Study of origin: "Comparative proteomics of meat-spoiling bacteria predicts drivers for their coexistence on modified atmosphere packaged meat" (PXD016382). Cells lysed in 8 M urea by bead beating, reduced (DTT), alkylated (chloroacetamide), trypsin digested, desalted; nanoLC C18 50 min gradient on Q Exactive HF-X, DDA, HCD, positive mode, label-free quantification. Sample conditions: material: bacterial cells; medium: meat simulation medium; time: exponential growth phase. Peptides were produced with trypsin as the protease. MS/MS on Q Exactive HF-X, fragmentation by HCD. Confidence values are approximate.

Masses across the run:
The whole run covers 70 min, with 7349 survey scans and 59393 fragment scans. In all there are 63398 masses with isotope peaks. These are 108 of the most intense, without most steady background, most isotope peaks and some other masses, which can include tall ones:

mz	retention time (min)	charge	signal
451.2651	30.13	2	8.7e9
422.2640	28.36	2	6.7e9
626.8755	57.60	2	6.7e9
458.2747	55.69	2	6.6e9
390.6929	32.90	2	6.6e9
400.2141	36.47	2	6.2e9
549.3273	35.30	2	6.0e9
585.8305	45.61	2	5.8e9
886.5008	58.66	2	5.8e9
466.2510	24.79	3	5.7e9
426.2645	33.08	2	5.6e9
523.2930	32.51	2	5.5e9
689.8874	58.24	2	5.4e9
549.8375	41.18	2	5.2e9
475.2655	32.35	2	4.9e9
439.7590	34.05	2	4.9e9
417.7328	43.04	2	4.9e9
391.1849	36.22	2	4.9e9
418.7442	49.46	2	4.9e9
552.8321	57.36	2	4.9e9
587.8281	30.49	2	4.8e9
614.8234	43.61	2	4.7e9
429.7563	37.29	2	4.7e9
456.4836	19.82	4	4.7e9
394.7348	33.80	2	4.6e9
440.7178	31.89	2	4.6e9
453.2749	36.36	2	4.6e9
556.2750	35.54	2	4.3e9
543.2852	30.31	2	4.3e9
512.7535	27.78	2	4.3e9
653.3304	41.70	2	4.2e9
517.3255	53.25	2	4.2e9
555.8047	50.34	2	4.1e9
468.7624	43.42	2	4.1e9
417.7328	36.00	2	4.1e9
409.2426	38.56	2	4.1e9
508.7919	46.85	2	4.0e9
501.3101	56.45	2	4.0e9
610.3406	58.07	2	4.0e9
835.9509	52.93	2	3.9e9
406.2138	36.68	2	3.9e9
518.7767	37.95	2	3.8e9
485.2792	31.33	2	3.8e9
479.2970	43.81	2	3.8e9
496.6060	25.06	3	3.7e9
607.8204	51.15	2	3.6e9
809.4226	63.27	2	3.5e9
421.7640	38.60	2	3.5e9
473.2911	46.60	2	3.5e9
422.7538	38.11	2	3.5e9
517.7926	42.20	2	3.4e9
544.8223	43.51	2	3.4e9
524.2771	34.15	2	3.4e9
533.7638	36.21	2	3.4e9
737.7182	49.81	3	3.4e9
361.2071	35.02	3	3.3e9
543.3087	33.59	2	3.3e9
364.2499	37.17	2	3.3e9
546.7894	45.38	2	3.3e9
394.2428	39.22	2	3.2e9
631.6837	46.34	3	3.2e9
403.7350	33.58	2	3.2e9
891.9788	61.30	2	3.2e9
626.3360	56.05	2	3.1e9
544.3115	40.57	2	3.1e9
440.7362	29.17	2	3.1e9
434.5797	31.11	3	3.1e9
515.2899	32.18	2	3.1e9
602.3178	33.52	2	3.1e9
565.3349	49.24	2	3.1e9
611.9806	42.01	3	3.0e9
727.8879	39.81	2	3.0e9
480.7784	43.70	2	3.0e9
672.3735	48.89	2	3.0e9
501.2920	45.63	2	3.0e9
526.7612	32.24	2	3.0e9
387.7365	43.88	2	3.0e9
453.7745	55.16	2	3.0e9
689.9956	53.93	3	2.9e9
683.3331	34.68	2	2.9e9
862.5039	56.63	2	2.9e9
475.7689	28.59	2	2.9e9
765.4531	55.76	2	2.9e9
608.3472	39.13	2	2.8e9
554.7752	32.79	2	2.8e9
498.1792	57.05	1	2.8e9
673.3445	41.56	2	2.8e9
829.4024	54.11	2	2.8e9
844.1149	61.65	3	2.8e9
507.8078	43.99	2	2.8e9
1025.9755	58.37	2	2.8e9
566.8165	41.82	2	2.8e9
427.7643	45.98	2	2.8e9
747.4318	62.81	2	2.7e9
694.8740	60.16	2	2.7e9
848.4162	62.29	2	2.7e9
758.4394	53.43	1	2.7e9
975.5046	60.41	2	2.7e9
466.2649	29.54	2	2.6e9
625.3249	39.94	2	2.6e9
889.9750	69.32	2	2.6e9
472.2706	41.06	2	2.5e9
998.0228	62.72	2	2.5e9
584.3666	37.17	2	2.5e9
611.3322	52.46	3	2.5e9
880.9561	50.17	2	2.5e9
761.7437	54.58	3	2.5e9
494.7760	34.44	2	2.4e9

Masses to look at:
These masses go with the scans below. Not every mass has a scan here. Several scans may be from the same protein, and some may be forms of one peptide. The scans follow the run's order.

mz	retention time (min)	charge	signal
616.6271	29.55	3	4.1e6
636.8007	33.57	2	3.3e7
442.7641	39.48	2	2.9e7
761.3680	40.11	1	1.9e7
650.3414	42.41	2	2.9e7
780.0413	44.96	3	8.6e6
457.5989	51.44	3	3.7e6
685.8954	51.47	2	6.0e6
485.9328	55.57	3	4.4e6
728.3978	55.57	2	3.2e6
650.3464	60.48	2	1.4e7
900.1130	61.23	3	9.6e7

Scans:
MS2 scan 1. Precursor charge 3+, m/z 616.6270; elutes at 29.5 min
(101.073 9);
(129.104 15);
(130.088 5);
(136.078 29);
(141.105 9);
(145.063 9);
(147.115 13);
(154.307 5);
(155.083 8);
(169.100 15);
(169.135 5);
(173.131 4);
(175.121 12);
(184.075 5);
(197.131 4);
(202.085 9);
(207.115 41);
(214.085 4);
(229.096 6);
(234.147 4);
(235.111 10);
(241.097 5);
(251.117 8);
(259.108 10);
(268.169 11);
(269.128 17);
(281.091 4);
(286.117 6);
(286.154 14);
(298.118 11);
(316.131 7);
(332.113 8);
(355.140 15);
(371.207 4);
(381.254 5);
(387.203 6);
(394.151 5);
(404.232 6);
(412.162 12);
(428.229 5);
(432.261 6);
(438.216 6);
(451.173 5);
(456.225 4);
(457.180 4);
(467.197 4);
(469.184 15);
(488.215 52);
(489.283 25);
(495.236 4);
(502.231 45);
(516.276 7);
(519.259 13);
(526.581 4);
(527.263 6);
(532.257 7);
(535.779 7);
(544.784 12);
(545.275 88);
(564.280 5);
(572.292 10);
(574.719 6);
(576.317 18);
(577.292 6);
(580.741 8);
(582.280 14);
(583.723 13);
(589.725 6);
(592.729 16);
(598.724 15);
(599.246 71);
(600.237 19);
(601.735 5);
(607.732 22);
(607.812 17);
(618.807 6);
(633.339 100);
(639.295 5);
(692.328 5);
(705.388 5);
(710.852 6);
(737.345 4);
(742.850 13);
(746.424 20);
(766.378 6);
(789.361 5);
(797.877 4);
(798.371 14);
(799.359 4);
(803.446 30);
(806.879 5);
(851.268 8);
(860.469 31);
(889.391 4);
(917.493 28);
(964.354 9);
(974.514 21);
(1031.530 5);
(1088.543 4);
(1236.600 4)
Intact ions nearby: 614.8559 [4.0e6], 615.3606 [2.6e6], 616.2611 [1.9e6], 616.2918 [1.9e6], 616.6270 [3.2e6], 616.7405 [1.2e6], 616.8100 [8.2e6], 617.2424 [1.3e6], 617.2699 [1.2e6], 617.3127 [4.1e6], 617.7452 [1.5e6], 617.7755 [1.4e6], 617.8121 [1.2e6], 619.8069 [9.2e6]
Assignment: AYQTM[Oxidation]SSDEIKTEAEK selected as M+1 (prob. 85%)
Protein: Uncharacterized protein (C122C_1091, A0A9Q3XTQ6)
Fragment matches: y1 +K = 147.115, y5 = 577.292, y6 +K = 705.388, y11 = 1236.600, y11^2 = 618.807, y12^2 +M[Oxidation] = 692.328, y13^2 +T = 742.850, y14^2 +Q = 806.879, b2 +AY = 235.111, y1-H2O = 129.104, y1-NH3 = 130.088, y13-CH4SO^2 = 710.852, y14-H2O^2 = 797.877, y14-NH3^2 = 798.371, a2 = 207.115, immonium Q = 101.073, immonium Y = 136.078

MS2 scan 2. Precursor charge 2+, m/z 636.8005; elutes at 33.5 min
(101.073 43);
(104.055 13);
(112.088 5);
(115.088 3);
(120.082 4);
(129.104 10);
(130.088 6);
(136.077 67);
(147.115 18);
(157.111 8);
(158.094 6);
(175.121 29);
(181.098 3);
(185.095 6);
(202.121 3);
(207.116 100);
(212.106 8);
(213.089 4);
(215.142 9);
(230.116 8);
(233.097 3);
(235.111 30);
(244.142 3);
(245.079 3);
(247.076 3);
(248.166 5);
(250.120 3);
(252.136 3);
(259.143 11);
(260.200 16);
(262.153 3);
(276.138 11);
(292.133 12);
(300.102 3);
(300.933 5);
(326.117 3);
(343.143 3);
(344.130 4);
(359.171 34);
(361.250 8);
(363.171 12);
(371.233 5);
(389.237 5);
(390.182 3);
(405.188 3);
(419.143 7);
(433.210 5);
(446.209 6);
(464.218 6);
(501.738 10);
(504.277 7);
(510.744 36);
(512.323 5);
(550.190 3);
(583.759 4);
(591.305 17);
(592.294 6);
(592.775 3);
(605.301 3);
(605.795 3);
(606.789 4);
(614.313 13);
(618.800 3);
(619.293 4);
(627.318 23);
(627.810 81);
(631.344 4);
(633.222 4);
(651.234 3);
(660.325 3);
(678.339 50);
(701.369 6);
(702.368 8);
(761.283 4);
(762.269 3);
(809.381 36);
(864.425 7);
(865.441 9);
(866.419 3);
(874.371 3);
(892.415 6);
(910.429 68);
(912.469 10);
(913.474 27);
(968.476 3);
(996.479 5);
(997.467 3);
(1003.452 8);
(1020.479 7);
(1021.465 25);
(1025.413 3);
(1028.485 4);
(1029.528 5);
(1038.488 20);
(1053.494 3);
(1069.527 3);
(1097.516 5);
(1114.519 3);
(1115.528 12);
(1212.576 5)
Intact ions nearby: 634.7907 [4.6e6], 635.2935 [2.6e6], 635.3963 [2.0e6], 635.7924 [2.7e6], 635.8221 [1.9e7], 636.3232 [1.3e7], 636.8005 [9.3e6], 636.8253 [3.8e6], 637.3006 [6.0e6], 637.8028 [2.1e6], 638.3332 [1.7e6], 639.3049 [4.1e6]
Assignment: AYQTMSSDEIK (prob. 99%)
Protein: Uncharacterized protein (C122C_1091, A0A9Q3XTQ6)
Fragment matches: y1 +K = 147.115, y2 +I = 260.200, y4 +DE = 504.277, y5 +S = 591.305, y6 +S = 678.339, y7 +M = 809.381, y8 +T = 910.429, y9 +Q = 1038.488, b2 +AY = 235.111, b3 +Q = 363.171, b4 +T = 464.218, y1-H2O = 129.104, y1-NH3 = 130.088, y3-H2O = 371.233, y6-H2O = 660.325, y8-H2O = 892.415, y9-H2O = 1020.479, y9-NH3 = 1021.465, y9-H2O^2 = 510.744, b4-H2O = 446.209, a2 = 207.116, QT-CO internal = 202.121, QT-H2O internal = 212.106, QT internal = 230.116, TM internal = 233.097, DE internal = 245.079, YQ internal = 292.133, SSDE internal = 419.143, immonium Q = 101.073, immonium M = 104.055, immonium Y = 136.077

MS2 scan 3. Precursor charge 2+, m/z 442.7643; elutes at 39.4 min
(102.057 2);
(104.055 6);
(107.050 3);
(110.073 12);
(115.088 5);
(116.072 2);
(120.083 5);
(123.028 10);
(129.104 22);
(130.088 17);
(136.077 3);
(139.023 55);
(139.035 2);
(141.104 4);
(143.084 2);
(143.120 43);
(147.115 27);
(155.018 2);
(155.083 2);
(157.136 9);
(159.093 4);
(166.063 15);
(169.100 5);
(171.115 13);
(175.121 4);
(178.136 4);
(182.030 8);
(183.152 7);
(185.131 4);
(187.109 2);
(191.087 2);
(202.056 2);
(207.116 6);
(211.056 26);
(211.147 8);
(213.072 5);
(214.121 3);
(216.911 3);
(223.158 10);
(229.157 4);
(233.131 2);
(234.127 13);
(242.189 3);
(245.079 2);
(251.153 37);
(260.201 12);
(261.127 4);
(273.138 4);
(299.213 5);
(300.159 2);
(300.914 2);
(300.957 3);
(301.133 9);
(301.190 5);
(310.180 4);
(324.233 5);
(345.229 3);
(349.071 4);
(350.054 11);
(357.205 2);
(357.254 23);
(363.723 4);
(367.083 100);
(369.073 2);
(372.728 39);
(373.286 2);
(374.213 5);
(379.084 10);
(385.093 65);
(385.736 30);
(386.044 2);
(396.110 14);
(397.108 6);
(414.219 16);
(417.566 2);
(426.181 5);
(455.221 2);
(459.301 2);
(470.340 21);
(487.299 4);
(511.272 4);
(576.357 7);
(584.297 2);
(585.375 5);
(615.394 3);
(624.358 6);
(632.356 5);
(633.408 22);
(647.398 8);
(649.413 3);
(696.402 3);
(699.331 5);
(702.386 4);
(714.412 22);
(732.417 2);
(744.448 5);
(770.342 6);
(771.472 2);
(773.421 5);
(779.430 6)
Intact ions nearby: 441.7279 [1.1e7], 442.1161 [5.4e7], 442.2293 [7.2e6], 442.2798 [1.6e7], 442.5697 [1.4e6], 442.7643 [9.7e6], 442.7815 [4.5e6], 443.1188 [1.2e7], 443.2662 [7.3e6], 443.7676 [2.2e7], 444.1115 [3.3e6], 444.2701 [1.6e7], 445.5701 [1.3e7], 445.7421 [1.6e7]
Assignment: AVEDIPIK (prob. 99%)
Protein: Regulatory protein, TetR (C122C_1596, A0A9Q3SW05)
Fragment matches: y1 +K = 147.115, y2 +I = 260.201, y3 +P = 357.254, y4 +I = 470.340, y6 +ED = 714.412, b2 +AV = 171.115, b3 +E = 300.159, y1-H2O = 129.104, y1-NH3 = 130.088, y2-H2O = 242.189, y6-H2O = 696.402, a2 = 143.120, immonium E = 102.057
Probably mixed in: LHYPILK/2 at m/z 442.28, with b2 = 251.153, y3 = 373.286, b3 = 414.219, b4 = 511.272, b5 = 624.358, y5 = 633.408

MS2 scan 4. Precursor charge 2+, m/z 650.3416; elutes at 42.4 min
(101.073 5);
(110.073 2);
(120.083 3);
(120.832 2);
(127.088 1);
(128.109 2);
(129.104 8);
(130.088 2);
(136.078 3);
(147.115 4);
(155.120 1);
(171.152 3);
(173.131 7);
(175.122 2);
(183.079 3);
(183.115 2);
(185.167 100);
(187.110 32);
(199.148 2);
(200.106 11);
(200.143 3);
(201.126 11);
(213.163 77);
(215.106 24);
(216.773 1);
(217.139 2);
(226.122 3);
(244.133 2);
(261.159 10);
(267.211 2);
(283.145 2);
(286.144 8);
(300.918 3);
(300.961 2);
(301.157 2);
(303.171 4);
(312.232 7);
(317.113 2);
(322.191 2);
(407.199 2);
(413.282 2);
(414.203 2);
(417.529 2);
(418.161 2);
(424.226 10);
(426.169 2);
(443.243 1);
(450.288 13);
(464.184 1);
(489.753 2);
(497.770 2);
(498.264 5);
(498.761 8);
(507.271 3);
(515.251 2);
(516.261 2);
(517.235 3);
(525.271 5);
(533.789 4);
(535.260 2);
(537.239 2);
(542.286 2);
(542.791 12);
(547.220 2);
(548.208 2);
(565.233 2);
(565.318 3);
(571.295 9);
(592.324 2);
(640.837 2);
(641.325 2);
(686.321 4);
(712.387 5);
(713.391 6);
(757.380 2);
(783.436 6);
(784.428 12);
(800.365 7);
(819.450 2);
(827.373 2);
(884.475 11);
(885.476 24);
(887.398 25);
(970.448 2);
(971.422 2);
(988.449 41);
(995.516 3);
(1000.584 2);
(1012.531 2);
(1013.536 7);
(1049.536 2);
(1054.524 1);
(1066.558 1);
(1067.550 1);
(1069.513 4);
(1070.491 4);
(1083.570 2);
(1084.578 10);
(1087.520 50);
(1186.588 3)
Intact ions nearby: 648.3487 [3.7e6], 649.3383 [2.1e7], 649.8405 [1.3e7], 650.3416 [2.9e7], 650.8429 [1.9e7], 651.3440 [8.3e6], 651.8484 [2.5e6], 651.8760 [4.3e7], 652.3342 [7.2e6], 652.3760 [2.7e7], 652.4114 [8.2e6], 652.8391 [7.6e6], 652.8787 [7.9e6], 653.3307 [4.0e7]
Assignment: LVVTSNDFYNK (prob. 99%)
Protein: Regulatory protein, TetR (C122C_1596, A0A9Q3SW05)
Fragment matches: y1 +K = 147.115, y2 +N = 261.159, y3 +Y = 424.226, y4 +F = 571.295, y5 +D = 686.321, y6 +N = 800.365, y7 +S = 887.398, y8 +T = 988.449, y9 +V = 1087.520, y10 +V = 1186.588, b2 +LV = 213.163, b3 +V = 312.232, b4 +T = 413.282, y1-H2O = 129.104, y1-NH3 = 130.088, y2-NH3 = 244.133, y3-NH3 = 407.199, y8-H2O = 970.448, y8-NH3 = 971.422, y9-H2O = 1069.513, y9-NH3 = 1070.491, y9-H2O^2 = 535.260, a2 = 185.167, VV-CO internal = 171.152, VT-CO internal = 173.131, VT-H2O internal = 183.115, VV internal = 199.148, VT internal = 201.126, SND internal = 317.113, TSND internal = 418.161, DFY internal = 426.169, SNDF internal = 464.184, immonium F = 120.083, immonium Y = 136.078

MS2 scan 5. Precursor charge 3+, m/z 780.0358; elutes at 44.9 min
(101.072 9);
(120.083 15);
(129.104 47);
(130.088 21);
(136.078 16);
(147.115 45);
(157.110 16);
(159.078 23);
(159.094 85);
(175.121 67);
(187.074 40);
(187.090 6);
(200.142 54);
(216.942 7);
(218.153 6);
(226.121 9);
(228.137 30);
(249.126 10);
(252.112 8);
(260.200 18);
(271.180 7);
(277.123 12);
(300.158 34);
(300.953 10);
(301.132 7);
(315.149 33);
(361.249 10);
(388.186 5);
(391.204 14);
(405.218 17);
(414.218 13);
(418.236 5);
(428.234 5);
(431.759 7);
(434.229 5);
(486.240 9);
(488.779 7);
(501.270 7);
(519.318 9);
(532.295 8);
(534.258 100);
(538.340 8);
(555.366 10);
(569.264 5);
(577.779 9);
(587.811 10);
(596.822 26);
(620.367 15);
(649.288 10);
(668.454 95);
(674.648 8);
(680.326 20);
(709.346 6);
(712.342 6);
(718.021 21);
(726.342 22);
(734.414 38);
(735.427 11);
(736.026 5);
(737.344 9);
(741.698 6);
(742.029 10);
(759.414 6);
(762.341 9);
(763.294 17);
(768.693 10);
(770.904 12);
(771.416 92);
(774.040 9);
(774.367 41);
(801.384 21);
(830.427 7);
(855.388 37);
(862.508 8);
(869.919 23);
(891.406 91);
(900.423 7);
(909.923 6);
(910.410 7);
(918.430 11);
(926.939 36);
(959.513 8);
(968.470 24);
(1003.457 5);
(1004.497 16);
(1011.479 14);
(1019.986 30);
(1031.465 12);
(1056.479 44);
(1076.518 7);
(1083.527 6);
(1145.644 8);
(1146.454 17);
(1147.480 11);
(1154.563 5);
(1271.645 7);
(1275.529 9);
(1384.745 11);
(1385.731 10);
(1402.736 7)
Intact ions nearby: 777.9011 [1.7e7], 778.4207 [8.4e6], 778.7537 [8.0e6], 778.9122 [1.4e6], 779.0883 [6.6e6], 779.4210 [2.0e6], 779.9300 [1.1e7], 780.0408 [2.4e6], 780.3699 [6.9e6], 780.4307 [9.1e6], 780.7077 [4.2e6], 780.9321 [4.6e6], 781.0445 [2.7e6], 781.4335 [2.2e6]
Assignment: DALWNHYMDESNKNTSATLK (prob. 90%)
Protein: Uncharacterized protein (C122C_1091, A0A9Q3XTQ6)
Fragment matches: y1 +K = 147.115, y2 +L = 260.200, y3 +T = 361.249, y5 +SA = 519.318, y6 +T = 620.367, y7 +N = 734.414, y8 +K = 862.508, y8^2 = 431.759, y9^2 +N = 488.779, y10^2 +S = 532.295, y11^2 +E = 596.822, y14^2 +YMD = 801.384, y15^2 +H = 869.919, y16^2 +N = 926.939, y17^2 +W = 1019.986, y17^3 = 680.326, y18^2 +L = 1076.518, y18^3 = 718.021, y19^3 +A = 741.698, b2 +DA = 187.074, b3 +L = 300.158, b4 +W = 486.240, b6 +NH = 737.344, b8 +YM = 1031.465, b10 +DE = 1275.529, b15^2 = 910.410, y1-H2O = 129.104, y1-NH3 = 130.088, y11-H2O^2 = 587.811, y16-NH3^2 = 918.430, y17-NH3^2 = 1011.479, a2 = 159.078, a6 = 709.346, a8 = 1003.457, precursor-H2O^3 = 774.040, precursor-NH3^3 = 774.367, LWN internal = 414.218, immonium Y = 136.078, immonium W = 159.094, y19^3 M+1 = 742.029

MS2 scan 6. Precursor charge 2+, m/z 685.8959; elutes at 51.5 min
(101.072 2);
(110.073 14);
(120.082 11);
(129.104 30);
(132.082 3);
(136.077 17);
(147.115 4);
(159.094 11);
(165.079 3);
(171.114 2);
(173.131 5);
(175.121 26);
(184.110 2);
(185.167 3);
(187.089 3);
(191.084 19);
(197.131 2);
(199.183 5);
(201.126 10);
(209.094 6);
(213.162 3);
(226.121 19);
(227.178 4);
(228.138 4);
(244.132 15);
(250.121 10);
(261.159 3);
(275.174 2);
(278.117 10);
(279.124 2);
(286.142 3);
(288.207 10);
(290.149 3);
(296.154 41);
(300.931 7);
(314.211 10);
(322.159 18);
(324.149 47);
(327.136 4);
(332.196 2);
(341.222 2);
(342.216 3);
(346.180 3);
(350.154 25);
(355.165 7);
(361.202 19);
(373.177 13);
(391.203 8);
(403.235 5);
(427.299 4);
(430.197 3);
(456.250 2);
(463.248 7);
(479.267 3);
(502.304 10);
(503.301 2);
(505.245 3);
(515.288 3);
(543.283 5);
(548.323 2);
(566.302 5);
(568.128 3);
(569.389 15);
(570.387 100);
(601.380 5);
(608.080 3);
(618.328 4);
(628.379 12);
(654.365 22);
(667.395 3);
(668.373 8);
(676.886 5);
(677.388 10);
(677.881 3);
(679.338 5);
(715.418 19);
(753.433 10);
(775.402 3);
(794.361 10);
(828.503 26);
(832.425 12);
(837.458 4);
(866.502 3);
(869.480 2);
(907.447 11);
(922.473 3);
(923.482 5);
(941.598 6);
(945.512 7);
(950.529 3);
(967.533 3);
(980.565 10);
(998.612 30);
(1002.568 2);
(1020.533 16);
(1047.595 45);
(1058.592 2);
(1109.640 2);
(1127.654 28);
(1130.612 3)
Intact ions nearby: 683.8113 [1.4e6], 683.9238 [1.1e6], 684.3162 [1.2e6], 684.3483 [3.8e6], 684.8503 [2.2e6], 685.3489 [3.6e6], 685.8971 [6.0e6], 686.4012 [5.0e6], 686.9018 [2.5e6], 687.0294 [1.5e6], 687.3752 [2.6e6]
Assignment: DKEGLLNVVIDR (prob. 99%)
Protein: Regulatory protein, TetR (C122C_1596, A0A9Q3SW05)
Fragment matches: y1 +R = 175.121, y2 +D = 290.149, y3 +I = 403.235, y4 +V = 502.304, y6 +NV = 715.418, y7 +L = 828.503, y9 +GL = 998.612, y10 +E = 1127.654, y11^2 +K = 628.379, b2 +DK = 244.132, b3 +E = 373.177, b4 +G = 430.197, b5 +L = 543.283, b8 +LNV = 869.480, y10-H2O = 1109.640, b2-H2O = 226.121, b3-H2O = 355.165, a5 = 515.288, precursor-H2O^2 = 676.886, LLN internal = 341.222
Probably mixed in: HWPISALSFGQK/2 at m/z 685.87, with y1 = 147.115, y2 = 275.174, b2 = 324.149, y3 = 332.196, y4 = 479.267, y5 = 566.302, y8 = 837.458, y10 = 1047.595

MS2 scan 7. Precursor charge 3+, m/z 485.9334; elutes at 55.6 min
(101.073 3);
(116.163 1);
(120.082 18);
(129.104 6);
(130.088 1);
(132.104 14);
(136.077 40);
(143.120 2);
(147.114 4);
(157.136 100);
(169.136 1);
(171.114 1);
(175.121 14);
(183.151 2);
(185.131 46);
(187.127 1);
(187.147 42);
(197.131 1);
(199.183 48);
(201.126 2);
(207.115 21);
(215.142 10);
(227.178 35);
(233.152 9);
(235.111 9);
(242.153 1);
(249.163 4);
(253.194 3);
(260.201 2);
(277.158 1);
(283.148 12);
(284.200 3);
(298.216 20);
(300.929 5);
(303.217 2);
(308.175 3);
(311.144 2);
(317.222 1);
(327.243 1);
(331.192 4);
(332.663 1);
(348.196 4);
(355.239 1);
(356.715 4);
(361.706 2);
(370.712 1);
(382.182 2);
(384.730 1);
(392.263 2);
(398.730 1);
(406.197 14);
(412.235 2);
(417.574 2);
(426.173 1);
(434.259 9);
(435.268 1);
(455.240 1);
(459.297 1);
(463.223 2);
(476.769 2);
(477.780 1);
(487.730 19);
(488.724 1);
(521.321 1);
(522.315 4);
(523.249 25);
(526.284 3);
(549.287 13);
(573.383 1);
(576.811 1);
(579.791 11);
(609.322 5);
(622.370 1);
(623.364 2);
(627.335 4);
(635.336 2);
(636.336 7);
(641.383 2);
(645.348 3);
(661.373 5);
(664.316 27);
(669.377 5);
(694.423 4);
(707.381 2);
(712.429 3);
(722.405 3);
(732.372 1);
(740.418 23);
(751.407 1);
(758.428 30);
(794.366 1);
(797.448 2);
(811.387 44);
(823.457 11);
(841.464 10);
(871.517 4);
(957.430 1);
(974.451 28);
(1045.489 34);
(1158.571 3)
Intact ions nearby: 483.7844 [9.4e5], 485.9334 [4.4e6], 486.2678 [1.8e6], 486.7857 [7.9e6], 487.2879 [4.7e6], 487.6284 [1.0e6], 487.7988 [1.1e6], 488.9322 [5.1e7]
Assignment: AILLAYFDDMKR (prob. 99%)
Protein: Regulatory protein, TetR (C122C_1596, A0A9Q3SW05)
Fragment matches: y1 +R = 175.121, y2 +K = 303.217, y3 +M = 434.259, y4 +D = 549.287, y5 +D = 664.316, y5^2 = 332.663, y6 +F = 811.387, y6^2 = 406.197, y7 +Y = 974.451, y7^2 = 487.730, y8 +A = 1045.489, y8^2 = 523.249, y9 +L = 1158.571, y9^2 = 579.791, y10^2 +L = 636.336, b2 +AI = 185.131, b3 +L = 298.216, y6-NH3 = 794.366, y7-NH3 = 957.430, a2 = 157.136, IL-CO internal = 199.183, AY-CO internal = 207.115, IL internal = 227.178, AY internal = 235.111, YF-CO internal = 283.148, YF internal = 311.144, LAY internal = 348.196, AYF internal = 382.182, YFD internal = 426.173, immonium F = 120.082, immonium Y = 136.077

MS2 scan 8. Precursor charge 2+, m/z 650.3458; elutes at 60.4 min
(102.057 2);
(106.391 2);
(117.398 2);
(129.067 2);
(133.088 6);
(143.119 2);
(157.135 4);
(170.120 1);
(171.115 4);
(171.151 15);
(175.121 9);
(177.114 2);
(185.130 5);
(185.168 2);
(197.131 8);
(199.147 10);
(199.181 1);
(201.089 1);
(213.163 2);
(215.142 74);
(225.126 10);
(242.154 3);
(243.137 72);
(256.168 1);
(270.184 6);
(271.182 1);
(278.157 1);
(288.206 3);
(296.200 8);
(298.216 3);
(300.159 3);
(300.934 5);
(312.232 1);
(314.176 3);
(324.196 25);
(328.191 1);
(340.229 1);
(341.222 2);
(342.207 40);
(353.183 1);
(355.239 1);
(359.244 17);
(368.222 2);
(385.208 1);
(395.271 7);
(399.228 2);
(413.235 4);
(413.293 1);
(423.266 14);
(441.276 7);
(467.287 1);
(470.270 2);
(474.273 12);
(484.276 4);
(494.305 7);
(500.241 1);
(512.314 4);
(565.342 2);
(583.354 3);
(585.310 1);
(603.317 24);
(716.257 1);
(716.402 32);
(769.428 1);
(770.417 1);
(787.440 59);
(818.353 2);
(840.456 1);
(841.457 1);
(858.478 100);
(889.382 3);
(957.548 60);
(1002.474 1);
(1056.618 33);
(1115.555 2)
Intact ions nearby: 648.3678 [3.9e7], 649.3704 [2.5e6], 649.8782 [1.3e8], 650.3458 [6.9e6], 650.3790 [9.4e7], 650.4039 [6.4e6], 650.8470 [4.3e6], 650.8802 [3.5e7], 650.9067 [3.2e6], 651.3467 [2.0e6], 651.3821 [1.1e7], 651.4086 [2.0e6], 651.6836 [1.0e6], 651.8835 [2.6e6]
Relative to scan 7, the neutral mass is about 156.10 Da lighter. Recurring here: that scan's b2 and b3. Moved by the same mass: scan 7's y3 to 278.157 (y2 here), y7 to 818.353 (y6 here), y8 to 889.382 (y7 here), y9 to 1002.474 (y8 here).
Assignment: AILLAYFDDMK (prob. 65%)
Protein: Regulatory protein, TetR (C122C_1596, A0A9Q3SW05), if the peptide is right
Fragment matches: y2 +MK = 278.157, y6 = 818.353, y7 +A = 889.382, y8 +L = 1002.474, y9 +L = 1115.555, b2 +AI = 185.130, b3 +L = 298.216, a2 = 157.135
Probably mixed in: EIVVAALEDALR/2 at m/z 649.88, with y1 = 175.121, b2 = 243.137, y2 = 288.206, b3 = 342.207, y3 = 359.244, b4 = 441.276, y4 = 474.273, b5 = 512.314, b6 = 583.354, y5 = 603.317, y6 = 716.402, y7 = 787.440, y8 = 858.478, y9 = 957.548, y10 = 1056.618

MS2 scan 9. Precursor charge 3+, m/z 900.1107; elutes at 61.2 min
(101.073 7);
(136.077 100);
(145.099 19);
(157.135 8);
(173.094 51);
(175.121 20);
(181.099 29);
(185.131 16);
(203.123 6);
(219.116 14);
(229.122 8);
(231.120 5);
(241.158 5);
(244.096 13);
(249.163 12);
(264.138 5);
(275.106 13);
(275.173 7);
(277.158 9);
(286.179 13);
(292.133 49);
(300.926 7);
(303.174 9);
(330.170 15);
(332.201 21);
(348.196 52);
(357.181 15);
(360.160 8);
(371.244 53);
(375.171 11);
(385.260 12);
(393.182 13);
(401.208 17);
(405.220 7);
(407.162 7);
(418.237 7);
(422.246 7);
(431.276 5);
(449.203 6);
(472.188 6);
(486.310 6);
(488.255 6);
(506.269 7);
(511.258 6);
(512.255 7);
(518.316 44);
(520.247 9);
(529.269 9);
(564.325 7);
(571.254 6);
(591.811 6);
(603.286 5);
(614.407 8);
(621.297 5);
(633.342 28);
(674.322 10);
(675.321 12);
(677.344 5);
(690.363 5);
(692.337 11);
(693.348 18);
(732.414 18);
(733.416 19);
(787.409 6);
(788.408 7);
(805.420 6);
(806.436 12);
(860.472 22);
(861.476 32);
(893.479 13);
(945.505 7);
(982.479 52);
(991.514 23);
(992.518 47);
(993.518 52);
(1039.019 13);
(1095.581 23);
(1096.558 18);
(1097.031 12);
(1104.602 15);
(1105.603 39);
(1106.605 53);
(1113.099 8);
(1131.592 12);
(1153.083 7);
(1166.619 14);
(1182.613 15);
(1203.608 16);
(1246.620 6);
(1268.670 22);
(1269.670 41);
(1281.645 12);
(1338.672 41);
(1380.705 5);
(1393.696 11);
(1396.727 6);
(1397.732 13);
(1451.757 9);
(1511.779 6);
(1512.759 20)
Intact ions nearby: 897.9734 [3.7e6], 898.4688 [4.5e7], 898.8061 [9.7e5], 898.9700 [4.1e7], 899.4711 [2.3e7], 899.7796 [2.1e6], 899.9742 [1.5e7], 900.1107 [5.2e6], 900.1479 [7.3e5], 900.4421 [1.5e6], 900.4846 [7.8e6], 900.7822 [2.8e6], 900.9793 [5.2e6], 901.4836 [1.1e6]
Assignment: YQTLDLPMNEVFDWSEDKTPLR selected as M+1 (prob. 99%)
Protein: Uncharacterized protein (C122C_1091, A0A9Q3XTQ6)
Fragment matches: y1 +R = 175.121, y3 +PL = 385.260, y4 +T = 486.310, y5 +K = 614.407, y8 +SED = 945.505, y9 +W = 1131.592, y10 +D = 1246.620, y11 +F = 1393.696, y16^2 = 982.479, y17^2 +L = 1039.019, y19^2 +LD = 1153.083, y20^2 +T = 1203.608, b2 +YQ = 292.133, b3 +T = 393.182, b4 +L = 506.269, b5 +D = 621.297, b2-NH3 = 275.106, b3-H2O = 375.171, b4-H2O = 488.255, b5-H2O = 603.286, a2 = 264.138, TLD internal = 330.170, immonium Q = 101.073, immonium Y = 136.077

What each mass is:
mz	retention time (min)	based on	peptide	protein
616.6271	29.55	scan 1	AYQTM[Oxidation]SSDEIKTEAEK selected as M+1	Uncharacterized protein (A0A9Q3XTQ6)
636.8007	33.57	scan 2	AYQTMSSDEIK	Uncharacterized protein (A0A9Q3XTQ6)
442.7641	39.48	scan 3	AVEDIPIK	Regulatory protein, TetR (A0A9Q3SW05)
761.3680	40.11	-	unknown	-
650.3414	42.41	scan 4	LVVTSNDFYNK	Regulatory protein, TetR (A0A9Q3SW05)
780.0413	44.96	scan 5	DALWNHYMDESNKNTSATLK	Uncharacterized protein (A0A9Q3XTQ6)
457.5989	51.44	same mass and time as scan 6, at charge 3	DKEGLLNVVIDR	Regulatory protein, TetR (A0A9Q3SW05)
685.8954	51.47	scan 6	DKEGLLNVVIDR	Regulatory protein, TetR (A0A9Q3SW05)
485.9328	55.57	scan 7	AILLAYFDDMKR	Regulatory protein, TetR (A0A9Q3SW05)
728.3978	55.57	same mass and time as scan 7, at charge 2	AILLAYFDDMKR	Regulatory protein, TetR (A0A9Q3SW05)
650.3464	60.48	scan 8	AILLAYFDDMK (uncertain)	Regulatory protein, TetR (A0A9Q3SW05), if the peptide is right
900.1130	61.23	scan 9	YQTLDLPMNEVFDWSEDKTPLR selected as M+1	Uncharacterized protein (A0A9Q3XTQ6)

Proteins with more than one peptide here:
- Scans 1, 2, 5 and 9: 4 peptides of Uncharacterized protein (C122C_1091, A0A9Q3XTQ6). These scans cover residues 6-47 and 51-66 of its 69 residues.
- Scans 3, 4, 6 and 7: 4 peptides of Regulatory protein, TetR (C122C_1596, A0A9Q3SW05). These scans cover residues 51-62, 118-125, 128-139 and 175-185 of its 195 residues. Scan 8 may belong here too.